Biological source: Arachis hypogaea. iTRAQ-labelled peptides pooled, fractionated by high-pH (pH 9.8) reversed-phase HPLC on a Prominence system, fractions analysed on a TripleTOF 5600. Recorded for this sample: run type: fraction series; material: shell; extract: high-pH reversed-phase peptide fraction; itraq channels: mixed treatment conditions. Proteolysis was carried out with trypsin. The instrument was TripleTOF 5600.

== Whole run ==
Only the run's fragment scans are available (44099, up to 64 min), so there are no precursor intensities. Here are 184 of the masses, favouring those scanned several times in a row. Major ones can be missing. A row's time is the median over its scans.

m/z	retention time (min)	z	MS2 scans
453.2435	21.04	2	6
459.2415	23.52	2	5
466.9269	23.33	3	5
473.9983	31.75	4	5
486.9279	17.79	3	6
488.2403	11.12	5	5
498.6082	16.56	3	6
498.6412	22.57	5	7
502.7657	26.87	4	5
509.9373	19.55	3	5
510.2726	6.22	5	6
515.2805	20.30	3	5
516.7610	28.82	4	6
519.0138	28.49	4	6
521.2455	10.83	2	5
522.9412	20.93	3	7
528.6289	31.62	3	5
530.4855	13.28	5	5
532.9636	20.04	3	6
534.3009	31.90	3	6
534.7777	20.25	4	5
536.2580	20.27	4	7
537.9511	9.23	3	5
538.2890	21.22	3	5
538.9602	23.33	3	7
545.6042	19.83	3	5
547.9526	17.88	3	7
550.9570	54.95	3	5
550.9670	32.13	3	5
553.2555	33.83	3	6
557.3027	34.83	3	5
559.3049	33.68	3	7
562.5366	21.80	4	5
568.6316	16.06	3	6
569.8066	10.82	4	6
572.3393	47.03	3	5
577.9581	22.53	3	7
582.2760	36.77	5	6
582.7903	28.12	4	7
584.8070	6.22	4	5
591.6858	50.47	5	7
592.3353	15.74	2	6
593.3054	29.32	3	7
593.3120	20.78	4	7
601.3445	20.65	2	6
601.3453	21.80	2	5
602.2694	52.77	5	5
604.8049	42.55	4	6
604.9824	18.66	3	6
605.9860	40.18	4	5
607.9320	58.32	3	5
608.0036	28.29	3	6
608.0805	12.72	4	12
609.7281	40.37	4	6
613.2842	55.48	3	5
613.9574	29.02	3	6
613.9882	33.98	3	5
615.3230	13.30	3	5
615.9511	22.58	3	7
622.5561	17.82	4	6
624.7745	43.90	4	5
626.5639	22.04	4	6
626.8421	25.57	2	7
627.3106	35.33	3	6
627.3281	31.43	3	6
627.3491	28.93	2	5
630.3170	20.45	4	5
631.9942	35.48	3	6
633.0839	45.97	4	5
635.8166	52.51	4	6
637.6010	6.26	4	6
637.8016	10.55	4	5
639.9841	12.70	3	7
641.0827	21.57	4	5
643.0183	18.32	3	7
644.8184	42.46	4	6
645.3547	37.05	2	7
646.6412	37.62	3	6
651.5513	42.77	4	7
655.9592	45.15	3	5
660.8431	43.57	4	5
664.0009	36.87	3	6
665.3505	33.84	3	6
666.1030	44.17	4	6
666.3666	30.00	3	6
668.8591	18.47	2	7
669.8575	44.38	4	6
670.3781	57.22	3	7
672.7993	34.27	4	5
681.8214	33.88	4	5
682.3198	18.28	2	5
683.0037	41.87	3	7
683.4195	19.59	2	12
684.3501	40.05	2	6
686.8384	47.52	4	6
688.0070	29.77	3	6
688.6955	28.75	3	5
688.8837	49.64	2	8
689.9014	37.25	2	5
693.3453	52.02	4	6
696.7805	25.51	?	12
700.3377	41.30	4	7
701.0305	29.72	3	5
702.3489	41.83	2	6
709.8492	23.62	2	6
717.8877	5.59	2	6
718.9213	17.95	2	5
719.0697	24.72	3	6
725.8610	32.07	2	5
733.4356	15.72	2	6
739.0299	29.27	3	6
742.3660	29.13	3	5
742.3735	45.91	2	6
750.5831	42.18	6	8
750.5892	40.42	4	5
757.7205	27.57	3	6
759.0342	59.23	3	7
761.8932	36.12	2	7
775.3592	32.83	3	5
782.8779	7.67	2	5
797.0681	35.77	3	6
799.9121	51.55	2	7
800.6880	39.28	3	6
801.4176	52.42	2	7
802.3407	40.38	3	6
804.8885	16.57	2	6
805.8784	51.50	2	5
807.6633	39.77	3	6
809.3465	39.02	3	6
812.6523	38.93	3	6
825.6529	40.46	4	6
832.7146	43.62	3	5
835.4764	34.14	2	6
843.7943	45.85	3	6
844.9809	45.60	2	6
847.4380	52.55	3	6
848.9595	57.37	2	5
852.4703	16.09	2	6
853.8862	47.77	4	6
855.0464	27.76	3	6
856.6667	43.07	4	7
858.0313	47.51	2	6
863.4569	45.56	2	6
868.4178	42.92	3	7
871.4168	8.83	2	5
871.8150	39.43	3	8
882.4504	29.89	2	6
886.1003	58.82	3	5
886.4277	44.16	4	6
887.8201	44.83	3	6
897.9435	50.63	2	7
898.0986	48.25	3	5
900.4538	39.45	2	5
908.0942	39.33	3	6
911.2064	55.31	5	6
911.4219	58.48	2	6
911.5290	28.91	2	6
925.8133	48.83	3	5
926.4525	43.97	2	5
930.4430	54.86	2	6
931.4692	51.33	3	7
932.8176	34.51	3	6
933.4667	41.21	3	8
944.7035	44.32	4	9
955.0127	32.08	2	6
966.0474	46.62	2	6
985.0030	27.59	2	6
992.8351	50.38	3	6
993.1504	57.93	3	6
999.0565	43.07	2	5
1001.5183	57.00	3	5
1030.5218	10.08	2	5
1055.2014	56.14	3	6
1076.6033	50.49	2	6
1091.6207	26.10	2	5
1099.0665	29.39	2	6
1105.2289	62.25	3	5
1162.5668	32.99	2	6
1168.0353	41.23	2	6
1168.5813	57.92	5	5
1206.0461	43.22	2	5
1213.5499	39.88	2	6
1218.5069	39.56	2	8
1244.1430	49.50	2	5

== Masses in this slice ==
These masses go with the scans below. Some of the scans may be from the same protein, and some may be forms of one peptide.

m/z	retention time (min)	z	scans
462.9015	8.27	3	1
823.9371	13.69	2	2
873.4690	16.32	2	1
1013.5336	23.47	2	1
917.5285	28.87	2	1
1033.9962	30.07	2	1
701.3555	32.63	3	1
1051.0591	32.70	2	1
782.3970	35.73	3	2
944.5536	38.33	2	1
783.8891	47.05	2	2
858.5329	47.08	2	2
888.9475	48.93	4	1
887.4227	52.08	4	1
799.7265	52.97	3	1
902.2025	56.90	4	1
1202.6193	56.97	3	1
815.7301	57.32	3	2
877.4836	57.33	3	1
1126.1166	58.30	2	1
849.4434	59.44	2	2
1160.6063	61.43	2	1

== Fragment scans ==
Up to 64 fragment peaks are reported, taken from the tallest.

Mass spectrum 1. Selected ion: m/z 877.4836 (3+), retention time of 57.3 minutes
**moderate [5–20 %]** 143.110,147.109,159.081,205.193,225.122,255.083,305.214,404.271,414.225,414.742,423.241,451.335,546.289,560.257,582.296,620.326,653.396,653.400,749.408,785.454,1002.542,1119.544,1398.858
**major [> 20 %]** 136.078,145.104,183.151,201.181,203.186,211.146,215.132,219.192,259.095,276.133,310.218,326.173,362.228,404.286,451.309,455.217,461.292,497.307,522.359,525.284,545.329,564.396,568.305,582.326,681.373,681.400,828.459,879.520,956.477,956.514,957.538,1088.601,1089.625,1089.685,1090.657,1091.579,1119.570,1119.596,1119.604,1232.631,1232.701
Assignment: [iTRAQ8plex]-GYGVFQYLPLVPIDEIAK[iTRAQ8plex] (near certain, 99%)
From: REF/SRPP-like protein (Ahy_A03g010168, A0A445DLF0)
Ion assignments: y(1) at 451.309, y(2) at 522.359, y(5) at 879.520, y(7) at 1089.625, y(7)++ at 545.329, y(10) at 1398.858, b(1) at 362.228, b(3) at 582.326, b(4) at 681.400, b(5) at 828.459, b(6) at 956.514, b(7) at 1119.570, a(2) at 497.307, a(4) at 653.396, internal PID at 326.173, internal PIDE at 455.217, Y immonium at 136.078, intact tag at 305.214

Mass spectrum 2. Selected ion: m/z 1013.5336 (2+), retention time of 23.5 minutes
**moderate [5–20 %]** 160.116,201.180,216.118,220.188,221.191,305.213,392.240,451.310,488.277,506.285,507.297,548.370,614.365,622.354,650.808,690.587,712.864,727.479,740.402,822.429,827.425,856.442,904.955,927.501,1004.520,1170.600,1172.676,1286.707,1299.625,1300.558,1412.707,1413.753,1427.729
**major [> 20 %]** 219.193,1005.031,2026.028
Assignment: [iTRAQ8plex]-SNPHDIMAEIYK[iTRAQ8plex] (near certain, 99%)
From: Peptidase C1A papain C-terminal domain-containing protein (Ahy_A06g027243, A0A445CN03)
Ion assignments: y(1) at 451.310, y(3) at 727.479, y(8) at 1286.707, b(1) at 392.240, b(2) at 506.285, b(4) at 740.402, b(8) at 1170.600, b(9) at 1299.625, b(10) at 1412.707, b(2)-H2O at 488.277, precursor-NH3++ at 1005.031, intact tag at 305.213

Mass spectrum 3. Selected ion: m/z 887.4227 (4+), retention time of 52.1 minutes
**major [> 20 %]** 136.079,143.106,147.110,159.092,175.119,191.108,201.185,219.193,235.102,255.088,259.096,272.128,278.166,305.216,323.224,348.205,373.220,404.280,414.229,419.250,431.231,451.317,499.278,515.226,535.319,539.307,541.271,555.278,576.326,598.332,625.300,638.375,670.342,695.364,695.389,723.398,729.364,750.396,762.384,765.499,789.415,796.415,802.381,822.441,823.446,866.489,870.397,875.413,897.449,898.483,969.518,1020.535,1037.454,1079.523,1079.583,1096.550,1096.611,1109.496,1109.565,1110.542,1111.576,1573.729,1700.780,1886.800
Assignment: [iTRAQ8plex]-VGDFVDDGLNGSLETIDGGWVQATTPPQPTR (toss-up, 60%) / something unlisted (toss-up, 40%)
From: amidophosphoribosyltransferase (Ahy_A03g016364, A0A445E319), if the peptide is right
Ion assignments: y(1) at 175.119, y(3) at 373.220, y(5) at 598.332, y(6) at 695.389, b(1) at 404.280, b(3) at 576.326, b(4) at 723.398, W immonium at 159.092

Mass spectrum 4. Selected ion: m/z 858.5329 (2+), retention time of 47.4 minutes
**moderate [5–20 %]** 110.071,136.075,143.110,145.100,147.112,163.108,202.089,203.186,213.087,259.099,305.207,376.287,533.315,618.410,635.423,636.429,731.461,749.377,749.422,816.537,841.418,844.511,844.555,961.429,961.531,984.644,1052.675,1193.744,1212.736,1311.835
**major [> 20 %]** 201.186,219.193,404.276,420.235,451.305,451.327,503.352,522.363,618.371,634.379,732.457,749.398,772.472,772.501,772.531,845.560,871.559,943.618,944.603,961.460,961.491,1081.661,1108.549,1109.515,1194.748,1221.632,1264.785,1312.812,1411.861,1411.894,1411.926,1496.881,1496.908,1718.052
Assignment: [iTRAQ8plex]-VVDLIVHIAK[iTRAQ8plex] at M+1 (very likely, 90%)
From: Glyceraldehyde-3-phosphate dehydrogenase (Ahy_A03g014022, A0A445DWQ9)
Ion assignments: y(1) at 451.327, y(2) at 522.363, y(4) at 772.501, y(5) at 871.559, y(6) at 984.644, y(9) at 1311.835, b(1) at 404.276, b(2) at 503.352, b(3) at 618.371, b(4) at 731.461, b(5) at 844.555, b(6) at 943.618, b(8) at 1193.744, b(9) at 1264.785, y(3)-NH3 at 618.410, y(8)-H2O at 1194.748, a(1) at 376.287, H immonium at 110.071, b(5) M+1 at 845.560

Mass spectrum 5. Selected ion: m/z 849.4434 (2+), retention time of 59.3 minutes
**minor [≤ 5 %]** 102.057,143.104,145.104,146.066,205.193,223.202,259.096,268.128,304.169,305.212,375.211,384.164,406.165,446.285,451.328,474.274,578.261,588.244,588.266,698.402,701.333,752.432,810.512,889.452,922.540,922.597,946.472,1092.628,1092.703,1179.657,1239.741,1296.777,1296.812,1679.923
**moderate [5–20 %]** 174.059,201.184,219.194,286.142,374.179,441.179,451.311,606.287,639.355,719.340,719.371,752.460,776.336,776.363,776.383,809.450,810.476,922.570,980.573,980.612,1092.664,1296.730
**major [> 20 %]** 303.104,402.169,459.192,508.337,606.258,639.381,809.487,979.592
Assignment: [Acetyl]-MEVGFLGLGIMGK[iTRAQ8plex] (near certain, 99%)
From: Glyoxylate/succinic semialdehyde reductase (Ahy_A02g009788, A0A445EID0)
Ion assignments: y(1) at 451.311, y(2) at 508.337, y(3) at 639.381, y(4) at 752.460, y(5) at 809.487, y(6) at 922.570, y(7) at 979.592, y(8) at 1092.664, y(9) at 1239.741, y(10) at 1296.777, b(1) at 174.059, b(2) at 303.104, b(3) at 402.169, b(4) at 459.192, b(5) at 606.258, b(6) at 719.340, b(7) at 776.363, b(8) at 889.452, b(9) at 946.472, b(3)-H2O at 384.164, b(4)-H2O at 441.179, b(5)-H2O at 588.244, b(6)-H2O at 701.333, a(1) at 146.066, a(3) at 374.179, a(5) at 578.261, internal EVG-H2O at 268.128, internal EVG at 286.142, intact tag at 305.212

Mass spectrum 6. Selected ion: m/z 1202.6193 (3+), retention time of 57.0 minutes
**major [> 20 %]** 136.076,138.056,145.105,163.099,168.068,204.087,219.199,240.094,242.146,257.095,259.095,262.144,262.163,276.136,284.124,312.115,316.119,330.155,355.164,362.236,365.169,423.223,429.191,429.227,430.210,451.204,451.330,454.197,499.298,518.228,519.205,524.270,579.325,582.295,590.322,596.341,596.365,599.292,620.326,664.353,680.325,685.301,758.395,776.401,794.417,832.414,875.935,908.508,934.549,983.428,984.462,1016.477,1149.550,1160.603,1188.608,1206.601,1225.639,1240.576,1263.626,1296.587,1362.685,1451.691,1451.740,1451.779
Assignment: [iTRAQ8plex]-GPSETPFEGGVFQLAFSVPEQYPLQPPQVR (very likely, 90%)
From: E2 ubiquitin-conjugating enzyme (Ahy_A10g048148, A0A445B4D0)
Ion assignments: y(4) at 499.298, y(5) at 596.341, y(8) at 934.549, y(12) at 1451.779, b(1) at 362.236, b(5) at 776.401, b(8) at 1149.550, b(9) at 1206.601, b(10) at 1263.626, b(11) at 1362.685, y(5)-NH3 at 579.325, b(5)-H2O at 758.395, internal PEQ at 355.164, internal PEQY at 518.228, Y immonium at 136.076

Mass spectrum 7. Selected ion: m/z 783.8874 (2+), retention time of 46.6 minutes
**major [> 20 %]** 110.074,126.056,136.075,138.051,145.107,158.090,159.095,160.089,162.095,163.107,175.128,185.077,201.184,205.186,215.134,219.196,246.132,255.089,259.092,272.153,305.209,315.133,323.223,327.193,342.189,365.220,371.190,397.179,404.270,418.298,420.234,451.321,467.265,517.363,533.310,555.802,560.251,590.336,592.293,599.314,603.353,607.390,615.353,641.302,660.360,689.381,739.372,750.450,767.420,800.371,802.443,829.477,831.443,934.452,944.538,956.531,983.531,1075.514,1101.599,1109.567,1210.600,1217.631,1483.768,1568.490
Assignment: none found

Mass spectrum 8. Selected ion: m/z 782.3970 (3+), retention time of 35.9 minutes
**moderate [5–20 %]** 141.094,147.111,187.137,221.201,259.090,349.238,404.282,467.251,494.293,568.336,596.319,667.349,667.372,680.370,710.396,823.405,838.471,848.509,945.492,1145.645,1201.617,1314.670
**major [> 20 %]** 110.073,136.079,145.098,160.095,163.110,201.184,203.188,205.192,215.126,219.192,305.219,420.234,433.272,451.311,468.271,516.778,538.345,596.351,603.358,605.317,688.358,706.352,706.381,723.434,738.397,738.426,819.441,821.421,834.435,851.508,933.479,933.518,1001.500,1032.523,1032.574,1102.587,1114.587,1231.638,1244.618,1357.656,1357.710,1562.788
Assignment: [iTRAQ8plex]-GAYAALHNETVYASLTGFR (near certain, 99%)
From: Exosome complex component CSL4 C-terminal domain-containing protein (Ahy_A09g043936, A0A445BJA9)
Ion assignments: y(6) at 680.370, y(10) at 1114.587, y(12) at 1357.656, b(2) at 433.272, b(4) at 667.372, b(5) at 738.397, b(6) at 851.508, b(8) at 1102.587, b(9) at 1231.638, b(15)++ at 933.479, b(10)-H2O at 1314.670, a(3) at 568.336, H immonium at 110.073

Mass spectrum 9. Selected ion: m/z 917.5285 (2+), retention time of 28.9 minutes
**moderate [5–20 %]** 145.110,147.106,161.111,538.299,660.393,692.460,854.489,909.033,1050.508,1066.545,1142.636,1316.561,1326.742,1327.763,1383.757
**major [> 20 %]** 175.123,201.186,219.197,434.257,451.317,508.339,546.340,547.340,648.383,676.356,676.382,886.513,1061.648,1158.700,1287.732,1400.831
Assignment: [iTRAQ8plex]-EIEPLQQALGK[iTRAQ8plex] (near certain, 99%)
From: Proton pump-interactor (Ahy_A08g040268, A0A445BYS0)
Ion assignments: y(1) at 451.317, y(2) at 508.339, y(4) at 692.460, y(7) at 1061.648, y(8) at 1158.700, y(9) at 1287.732, y(10) at 1400.831, b(1) at 434.257, b(2) at 547.340, b(3) at 676.382, b(5) at 886.513, b(7) at 1142.636, b(9) at 1326.742, b(10) at 1383.757, a(3) at 648.383, precursor-NH3++ at 909.033, internal PLQQA at 538.299

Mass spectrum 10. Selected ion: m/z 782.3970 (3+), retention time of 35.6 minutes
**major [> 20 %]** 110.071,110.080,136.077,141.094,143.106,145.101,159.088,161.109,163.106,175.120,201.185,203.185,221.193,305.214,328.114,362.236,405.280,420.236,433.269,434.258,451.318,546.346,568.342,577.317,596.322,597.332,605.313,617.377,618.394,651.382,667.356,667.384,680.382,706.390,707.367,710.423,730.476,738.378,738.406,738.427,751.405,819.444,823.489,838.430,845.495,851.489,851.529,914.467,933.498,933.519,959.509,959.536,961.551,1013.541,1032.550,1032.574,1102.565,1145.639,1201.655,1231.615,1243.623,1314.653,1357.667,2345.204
Same precursor as scan 8 and at about the same time. Shared peaks include scan 8's b(2), b(5), b(6), b(9), b(15)++, y(6) and y(12).
Assignment: [iTRAQ8plex]-GAYAALHNETVYASLTGFR (near certain, 99%)
From: Exosome complex component CSL4 C-terminal domain-containing protein (Ahy_A09g043936, A0A445BJA9)
Ion assignments: y(1) at 175.120, y(6) at 680.382, y(7) at 751.405, y(8) at 914.467, y(9) at 1013.541, y(11) at 1243.623, y(12) at 1357.667, b(1) at 362.236, b(2) at 433.269, b(5) at 738.406, b(6) at 851.489, b(9) at 1231.615, b(15)++ at 933.498, b(10)-H2O at 1314.653, b(11)-H2O++ at 707.367, a(2) at 405.280, a(3) at 568.342, a(6) at 823.489, precursor at 2345.204, H immonium at 110.071, Y immonium at 136.077

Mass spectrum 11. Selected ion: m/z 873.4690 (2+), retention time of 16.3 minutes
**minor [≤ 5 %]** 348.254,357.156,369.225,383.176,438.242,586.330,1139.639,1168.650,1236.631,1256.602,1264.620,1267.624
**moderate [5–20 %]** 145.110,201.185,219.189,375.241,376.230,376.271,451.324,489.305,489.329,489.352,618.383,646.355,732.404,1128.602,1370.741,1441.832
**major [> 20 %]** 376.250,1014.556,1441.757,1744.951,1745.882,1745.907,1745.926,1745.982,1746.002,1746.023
Assignment: [iTRAQ8plex]-AIENPGLTPSSSLR (very likely, 90%)
From: Phthiocerol/phthiodiolone dimycocerosyl transferase C-terminal domain-containing protein (Ahy_A02g005635, A0A445E7G4)
Ion assignments: y(3) at 375.241, y(6) at 646.355, y(10) at 1014.556, y(11) at 1128.602, y(13) at 1370.741, b(1) at 376.250, b(2) at 489.329, b(3) at 618.383, b(12)-NH3 at 1441.757, a(1) at 348.254, precursor at 1745.982

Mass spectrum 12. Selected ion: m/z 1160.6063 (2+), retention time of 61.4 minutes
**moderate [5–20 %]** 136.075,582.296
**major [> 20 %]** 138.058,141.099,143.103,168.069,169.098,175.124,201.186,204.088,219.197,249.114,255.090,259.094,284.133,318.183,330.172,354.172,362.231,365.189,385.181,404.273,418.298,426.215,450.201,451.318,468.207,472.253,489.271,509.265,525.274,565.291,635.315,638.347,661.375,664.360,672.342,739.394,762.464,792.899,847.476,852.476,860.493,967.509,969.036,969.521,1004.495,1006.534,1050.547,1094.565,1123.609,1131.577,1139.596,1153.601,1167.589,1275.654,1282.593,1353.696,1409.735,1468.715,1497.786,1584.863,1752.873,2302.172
Assignment: [iTRAQ8plex]-GFETLDTVFFQLENLSR (near certain, 99%)
From: Pentacotripeptide-repeat region of PRORP domain-containing protein (Ahy_A05g024234, A0A445D5P2)
Ion assignments: y(4) at 489.271, y(8) at 1006.534, y(9) at 1153.601, y(11) at 1353.696, y(12) at 1468.715, b(1) at 362.231, b(3) at 638.347, b(4) at 739.394, b(5) at 852.476, b(6) at 967.509, y(4)-NH3 at 472.253, b(7)-H2O at 1050.547

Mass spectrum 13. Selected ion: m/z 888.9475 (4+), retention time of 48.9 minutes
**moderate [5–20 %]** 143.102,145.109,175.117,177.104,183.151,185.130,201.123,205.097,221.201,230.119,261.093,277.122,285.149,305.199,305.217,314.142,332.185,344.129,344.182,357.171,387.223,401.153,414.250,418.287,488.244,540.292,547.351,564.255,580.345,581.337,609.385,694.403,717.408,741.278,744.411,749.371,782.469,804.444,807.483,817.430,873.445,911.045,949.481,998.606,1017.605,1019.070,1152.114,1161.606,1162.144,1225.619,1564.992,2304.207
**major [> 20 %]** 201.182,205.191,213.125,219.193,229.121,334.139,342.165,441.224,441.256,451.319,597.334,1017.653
Assignment: [Acetyl]-AVEVVGFEMVQGPMDTGAEGGK[iTRAQ8plex]PILNEK[iTRAQ8plex] (very likely, 90%)
From: Proton pump-interactor (Ahy_A08g040268, A0A445BYS0)
Ion assignments: y(1) at 451.319, y(3) at 694.403, y(4) at 807.483, y(6) at 1017.605, y(12)++ at 911.045, y(14)++ at 1019.070, y(18)+++ at 817.430, b(2) at 213.125, b(3) at 342.165, b(5) at 540.292, b(6) at 597.334, b(8) at 873.445, y(17)-H2O at 2304.207, a(2) at 185.130, internal GFE at 334.139, internal PMD at 344.129, internal GGK[iTRAQ8plex] at 547.351

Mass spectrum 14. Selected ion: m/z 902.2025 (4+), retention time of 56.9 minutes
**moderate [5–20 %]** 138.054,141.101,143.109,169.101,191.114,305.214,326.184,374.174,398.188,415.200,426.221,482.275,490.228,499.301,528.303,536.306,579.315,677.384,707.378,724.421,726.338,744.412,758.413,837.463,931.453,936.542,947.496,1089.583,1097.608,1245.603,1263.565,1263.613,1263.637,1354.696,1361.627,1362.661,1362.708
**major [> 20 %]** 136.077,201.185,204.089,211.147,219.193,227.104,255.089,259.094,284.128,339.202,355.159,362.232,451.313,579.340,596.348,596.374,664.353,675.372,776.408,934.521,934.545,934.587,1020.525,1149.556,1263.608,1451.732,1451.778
The same neutral mass as scan 6, at another charge and at about the same time. Shared peaks include scan 6's b(5), b(8), b(10), b(11), y(4), y(5), y(8) and y(12).
Assignment: [iTRAQ8plex]-GPSETPFEGGVFQLAFSVPEQYPLQPPQVR (very likely, 90%)
From: E2 ubiquitin-conjugating enzyme (Ahy_A10g048148, A0A445B4D0)
Ion assignments: y(4) at 499.301, y(5) at 596.348, y(6) at 724.421, y(8) at 934.545, y(9) at 1097.608, y(11) at 1354.696, y(12) at 1451.778, b(1) at 362.232, b(4) at 675.372, b(5) at 776.408, b(7) at 1020.525, b(8) at 1149.556, b(10) at 1263.613, b(11) at 1362.708, y(4)-NH3 at 482.275, y(5)-NH3 at 579.315, y(6)-NH3 at 707.378, b(3)-H2O at 528.303, b(5)-H2O at 758.413, b(10)-H2O at 1245.603, internal PLQ at 339.202, internal PEQ at 355.159, Y immonium at 136.077, intact tag at 305.214

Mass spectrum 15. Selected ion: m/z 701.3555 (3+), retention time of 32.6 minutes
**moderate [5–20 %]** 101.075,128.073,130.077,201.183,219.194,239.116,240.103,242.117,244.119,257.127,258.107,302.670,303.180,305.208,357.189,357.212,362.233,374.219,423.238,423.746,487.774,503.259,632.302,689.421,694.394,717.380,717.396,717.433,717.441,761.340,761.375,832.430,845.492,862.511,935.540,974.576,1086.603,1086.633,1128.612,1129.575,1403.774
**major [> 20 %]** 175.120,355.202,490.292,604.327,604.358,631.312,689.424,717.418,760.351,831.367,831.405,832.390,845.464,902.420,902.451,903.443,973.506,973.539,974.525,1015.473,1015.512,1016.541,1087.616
Assignment: [iTRAQ8plex]-GQGGIQQ[Deamidated]LLAAEQEAQR (toss-up, 60%) / [iTRAQ8plex]-GQGGIQQLLAAEQEAQR at M+1 (long shot, 35%)
From: V-type proton ATPase subunit G (Ahy_A02g005487, A0A445E6W3)
Ion assignments for the first candidate: y(1) at 175.120, y(2) at 303.180, y(3) at 374.219, y(4) at 503.259, y(5) at 631.312, y(6) at 760.351, y(7) at 831.405, y(8) at 902.420, y(9) at 1015.512, y(10) at 1128.612, b(1) at 362.233, b(2) at 490.292, b(4) at 604.327, b(5) at 717.418, b(6) at 845.492, b(7) at 974.525, b(8) at 1087.616, y(3)-NH3 at 357.189, a(5) at 689.424, internal QQ[Deamidated] at 258.107

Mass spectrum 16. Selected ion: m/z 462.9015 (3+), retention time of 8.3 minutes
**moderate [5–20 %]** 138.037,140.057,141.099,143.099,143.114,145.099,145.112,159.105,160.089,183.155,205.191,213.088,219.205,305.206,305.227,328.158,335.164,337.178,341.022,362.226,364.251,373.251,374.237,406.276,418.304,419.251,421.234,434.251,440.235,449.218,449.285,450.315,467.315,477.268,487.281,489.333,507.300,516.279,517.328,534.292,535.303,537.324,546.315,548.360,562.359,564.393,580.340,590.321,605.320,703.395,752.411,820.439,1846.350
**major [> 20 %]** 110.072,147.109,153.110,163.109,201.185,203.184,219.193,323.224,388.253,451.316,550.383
Assignment: unknown

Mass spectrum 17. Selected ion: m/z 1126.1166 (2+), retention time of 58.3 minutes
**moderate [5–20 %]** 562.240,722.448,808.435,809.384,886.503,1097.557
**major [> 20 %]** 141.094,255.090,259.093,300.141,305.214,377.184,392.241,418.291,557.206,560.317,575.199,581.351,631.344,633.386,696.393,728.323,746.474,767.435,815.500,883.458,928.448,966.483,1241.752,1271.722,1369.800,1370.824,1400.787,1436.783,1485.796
Assignment: [iTRAQ8plex]-LYDADQSLLLALANTGIR (near certain, 99%)
From: glucan endo-1,3-beta-D-glucosidase (Ahy_A03g010816, A0A445DNL0)
Ion assignments: y(5) at 560.317, y(6) at 631.344, y(12) at 1241.752, y(13) at 1369.800, b(1) at 418.291, b(2) at 581.351, b(3) at 696.393, b(4) at 767.435, b(7) at 1097.557, b(10) at 1436.783

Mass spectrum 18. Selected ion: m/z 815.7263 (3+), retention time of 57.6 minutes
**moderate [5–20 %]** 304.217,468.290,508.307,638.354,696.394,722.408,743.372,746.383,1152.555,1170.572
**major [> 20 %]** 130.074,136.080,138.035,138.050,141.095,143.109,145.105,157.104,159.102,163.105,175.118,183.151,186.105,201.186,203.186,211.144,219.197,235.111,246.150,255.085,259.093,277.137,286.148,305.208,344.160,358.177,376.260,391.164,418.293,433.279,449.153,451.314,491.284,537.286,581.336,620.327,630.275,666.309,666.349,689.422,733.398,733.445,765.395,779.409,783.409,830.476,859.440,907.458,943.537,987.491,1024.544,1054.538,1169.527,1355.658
Assignment: [iTRAQ8plex]-WELPLM[Oxidation]WDFQLEQYAR (near certain, 98%)
From: SCP domain-containing protein (Ahy_B01g055104, A0A445AV76)
Ion assignments: y(1) at 175.118, y(4) at 537.286, y(5) at 666.309, y(6) at 779.409, y(7) at 907.458, y(8) at 1054.538, y(10) at 1355.658, b(1) at 491.284, b(2) at 620.327, b(4) at 830.476, b(5) at 943.537, internal PLM[Oxidation] at 358.177

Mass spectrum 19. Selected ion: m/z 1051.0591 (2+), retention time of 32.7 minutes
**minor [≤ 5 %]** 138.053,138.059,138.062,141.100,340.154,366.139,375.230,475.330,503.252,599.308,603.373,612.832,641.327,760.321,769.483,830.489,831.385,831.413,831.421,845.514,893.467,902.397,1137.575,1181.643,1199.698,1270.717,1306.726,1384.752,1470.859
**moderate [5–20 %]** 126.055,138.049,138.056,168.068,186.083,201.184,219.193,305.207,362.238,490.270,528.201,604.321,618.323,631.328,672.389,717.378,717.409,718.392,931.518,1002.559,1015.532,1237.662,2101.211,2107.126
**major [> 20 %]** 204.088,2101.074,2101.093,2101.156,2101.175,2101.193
Assignment: [iTRAQ8plex]-GQGGIQQLLAAEQEAQR (very likely, 90%)
From: V-type proton ATPase subunit G (Ahy_A02g005487, A0A445E6W3)
Ion assignments: y(4) at 503.252, y(5) at 631.328, y(7) at 831.385, y(9) at 1015.532, b(1) at 362.238, b(4) at 604.321, b(5) at 717.409, b(9) at 1199.698, b(10) at 1270.717

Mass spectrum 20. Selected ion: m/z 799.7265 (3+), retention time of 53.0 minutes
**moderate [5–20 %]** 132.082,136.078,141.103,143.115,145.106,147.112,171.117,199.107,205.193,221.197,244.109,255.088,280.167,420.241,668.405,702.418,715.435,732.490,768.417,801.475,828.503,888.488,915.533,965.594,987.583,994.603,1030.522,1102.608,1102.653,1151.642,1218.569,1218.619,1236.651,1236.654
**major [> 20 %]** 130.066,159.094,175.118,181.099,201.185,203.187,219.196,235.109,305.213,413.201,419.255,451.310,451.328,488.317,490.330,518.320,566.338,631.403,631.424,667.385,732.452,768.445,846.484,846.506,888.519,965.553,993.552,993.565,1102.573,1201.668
Assignment: [iTRAQ8plex]-NVLTNFWGMDFTTDK[iTRAQ8plex] (near certain, 99%)
From: Small ribosomal subunit protein eS1 (Ahy_A05g024953, A0A444Z7M9)
Ion assignments: y(1) at 451.310, y(2) at 566.338, y(3) at 667.385, y(4) at 768.445, y(6) at 1030.522, y(8) at 1218.619, b(1) at 419.255, b(2) at 518.320, b(3) at 631.403, b(4) at 732.452, b(5) at 846.506, b(6) at 993.565, b(8) at 1236.654, b(4)-NH3 at 715.435, b(5)-H2O at 828.503, a(2) at 490.330, W immonium at 159.094

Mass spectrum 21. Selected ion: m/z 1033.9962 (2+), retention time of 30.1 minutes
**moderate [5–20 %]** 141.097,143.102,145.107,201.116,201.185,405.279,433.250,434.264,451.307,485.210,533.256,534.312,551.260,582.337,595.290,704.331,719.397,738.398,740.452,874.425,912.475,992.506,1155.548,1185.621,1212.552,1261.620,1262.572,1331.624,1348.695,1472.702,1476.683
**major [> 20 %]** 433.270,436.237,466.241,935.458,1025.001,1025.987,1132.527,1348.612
Assignment: [iTRAQ8plex]-QTGQSEGYGFIEFGSR (near certain, 99%)
From: RRM domain-containing protein (Ahy_B04g069425, A0A444ZCM0)
Ion assignments: y(4) at 466.241, y(5) at 595.290, y(8) at 912.475, y(10) at 1132.527, y(12) at 1348.612, y(13) at 1476.683, b(1) at 433.270, b(2) at 534.312, b(4) at 719.397, b(6) at 935.458, b(7) at 992.506, b(8) at 1155.548, a(1) at 405.279, precursor-H2O++ at 1025.001

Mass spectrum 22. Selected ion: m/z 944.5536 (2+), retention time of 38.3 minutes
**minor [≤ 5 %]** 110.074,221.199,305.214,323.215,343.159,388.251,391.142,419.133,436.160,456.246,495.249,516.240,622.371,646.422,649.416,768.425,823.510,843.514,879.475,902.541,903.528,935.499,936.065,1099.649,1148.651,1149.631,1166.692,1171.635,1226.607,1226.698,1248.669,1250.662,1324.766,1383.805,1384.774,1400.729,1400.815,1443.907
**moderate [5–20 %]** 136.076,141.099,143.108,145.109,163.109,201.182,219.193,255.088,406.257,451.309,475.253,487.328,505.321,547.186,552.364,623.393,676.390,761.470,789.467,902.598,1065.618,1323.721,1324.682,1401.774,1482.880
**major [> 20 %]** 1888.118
Assignment: [iTRAQ8plex]-TVGNLLYTVATK[iTRAQ8plex] (near certain, 99%)
From: glutamine--tRNA ligase (Ahy_B09g099860, A0A444XUY1)
Ion assignments: y(1) at 451.309, y(2) at 552.364, y(3) at 623.393, y(5) at 823.510, y(7) at 1099.649, y(10) at 1383.805, y(11) at 1482.880, b(1) at 406.257, b(2) at 505.321, b(4) at 676.390, b(5) at 789.467, b(6) at 902.541, b(7) at 1065.618, b(8) at 1166.692, b(8)-H2O at 1148.651, b(8)-NH3 at 1149.631, precursor-NH3++ at 936.065, precursor at 1888.118, Y immonium at 136.076

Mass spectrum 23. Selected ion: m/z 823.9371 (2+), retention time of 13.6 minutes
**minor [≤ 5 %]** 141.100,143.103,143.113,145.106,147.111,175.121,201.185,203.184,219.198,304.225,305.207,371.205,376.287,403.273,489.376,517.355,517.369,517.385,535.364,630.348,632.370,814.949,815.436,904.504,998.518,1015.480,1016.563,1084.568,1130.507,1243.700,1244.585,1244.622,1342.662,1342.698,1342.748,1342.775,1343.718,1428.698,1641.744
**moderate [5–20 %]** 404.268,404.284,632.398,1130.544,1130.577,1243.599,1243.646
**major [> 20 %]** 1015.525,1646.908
Assignment: [iTRAQ8plex]-VLN[Deamidated]GSQLGGQNVR (likely, 70%) / something unlisted (long shot, 30%)
From: RRM domain-containing protein (Ahy_B04g069425, A0A444ZCM0), if the peptide is right
Ion assignments: y(1) at 175.121, y(6) at 630.348, y(10) at 1015.525, y(11) at 1130.544, y(12) at 1243.646, b(1) at 404.284, b(2) at 517.369, b(3) at 632.398, b(6) at 904.504, y(3)-NH3 at 371.205, y(10)-NH3 at 998.518, a(1) at 376.287, a(2) at 489.376, precursor-H2O++ at 814.949, precursor-NH3++ at 815.436

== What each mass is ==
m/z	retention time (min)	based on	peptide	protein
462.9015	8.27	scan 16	unknown	-
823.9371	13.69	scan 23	[iTRAQ8plex]-VLN[Deamidated]GSQLGGQNVR (uncertain)	RRM domain-containing protein (A0A444ZCM0), if the peptide is right
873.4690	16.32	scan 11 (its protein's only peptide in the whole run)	[iTRAQ8plex]-AIENPGLTPSSSLR	Phthiocerol/phthiodiolone dimycocerosyl transferase C-terminal domain-containing protein (A0A445E7G4) (rests on one peptide)
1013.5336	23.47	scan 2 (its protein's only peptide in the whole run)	[iTRAQ8plex]-SNPHDIMAEIYK[iTRAQ8plex]	Peptidase C1A papain C-terminal domain-containing protein (A0A445CN03) (rests on one peptide)
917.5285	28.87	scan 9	[iTRAQ8plex]-EIEPLQQALGK[iTRAQ8plex]	Proton pump-interactor (A0A445BYS0)
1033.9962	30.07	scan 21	[iTRAQ8plex]-QTGQSEGYGFIEFGSR	RRM domain-containing protein (A0A444ZCM0)
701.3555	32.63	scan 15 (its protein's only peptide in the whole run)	[iTRAQ8plex]-GQGGIQQ[Deamidated]LLAAEQEAQR (modification uncertain)	V-type proton ATPase subunit G (A0A445E6W3) (rests on one peptide)
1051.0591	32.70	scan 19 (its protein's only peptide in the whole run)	[iTRAQ8plex]-GQGGIQQLLAAEQEAQR	V-type proton ATPase subunit G (A0A445E6W3) (rests on one peptide)
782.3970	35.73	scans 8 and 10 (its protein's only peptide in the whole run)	[iTRAQ8plex]-GAYAALHNETVYASLTGFR	Exosome complex component CSL4 C-terminal domain-containing protein (A0A445BJA9) (rests on one peptide)
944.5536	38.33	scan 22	[iTRAQ8plex]-TVGNLLYTVATK[iTRAQ8plex]	glutamine--tRNA ligase (A0A444XUY1)
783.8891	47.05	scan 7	unknown	-
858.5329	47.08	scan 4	[iTRAQ8plex]-VVDLIVHIAK[iTRAQ8plex] at M+1	Glyceraldehyde-3-phosphate dehydrogenase (A0A445DWQ9)
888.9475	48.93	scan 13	[Acetyl]-AVEVVGFEMVQGPMDTGAEGGK[iTRAQ8plex]PILNEK[iTRAQ8plex]	Proton pump-interactor (A0A445BYS0)
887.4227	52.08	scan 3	[iTRAQ8plex]-VGDFVDDGLNGSLETIDGGWVQATTPPQPTR (uncertain)	amidophosphoribosyltransferase (A0A445E319), if the peptide is right
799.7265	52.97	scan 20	[iTRAQ8plex]-NVLTNFWGMDFTTDK[iTRAQ8plex]	Small ribosomal subunit protein eS1 (A0A444Z7M9)
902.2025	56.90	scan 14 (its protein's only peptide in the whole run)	[iTRAQ8plex]-GPSETPFEGGVFQLAFSVPEQYPLQPPQVR	E2 ubiquitin-conjugating enzyme (A0A445B4D0) (rests on one peptide)
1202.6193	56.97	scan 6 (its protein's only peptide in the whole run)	[iTRAQ8plex]-GPSETPFEGGVFQLAFSVPEQYPLQPPQVR	E2 ubiquitin-conjugating enzyme (A0A445B4D0) (rests on one peptide)
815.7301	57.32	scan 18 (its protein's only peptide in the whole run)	[iTRAQ8plex]-WELPLM[Oxidation]WDFQLEQYAR	SCP domain-containing protein (A0A445AV76) (rests on one peptide)
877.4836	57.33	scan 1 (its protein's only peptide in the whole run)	[iTRAQ8plex]-GYGVFQYLPLVPIDEIAK[iTRAQ8plex]	REF/SRPP-like protein (A0A445DLF0) (rests on one peptide)
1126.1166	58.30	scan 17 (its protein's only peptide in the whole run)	[iTRAQ8plex]-LYDADQSLLLALANTGIR	glucan endo-1,3-beta-D-glucosidase (A0A445DNL0) (rests on one peptide)
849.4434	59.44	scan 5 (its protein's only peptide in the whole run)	[Acetyl]-MEVGFLGLGIMGK[iTRAQ8plex]	Glyoxylate/succinic semialdehyde reductase (A0A445EID0) (rests on one peptide)
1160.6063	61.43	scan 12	[iTRAQ8plex]-GFETLDTVFFQLENLSR	Pentacotripeptide-repeat region of PRORP domain-containing protein (A0A445D5P2)

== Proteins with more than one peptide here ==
- Scans 9 and 13: 2 peptides of Proton pump-interactor (Ahy_A08g040268, A0A445BYS0). These scans cover residues 2-29 and 153-163 of its 654 residues.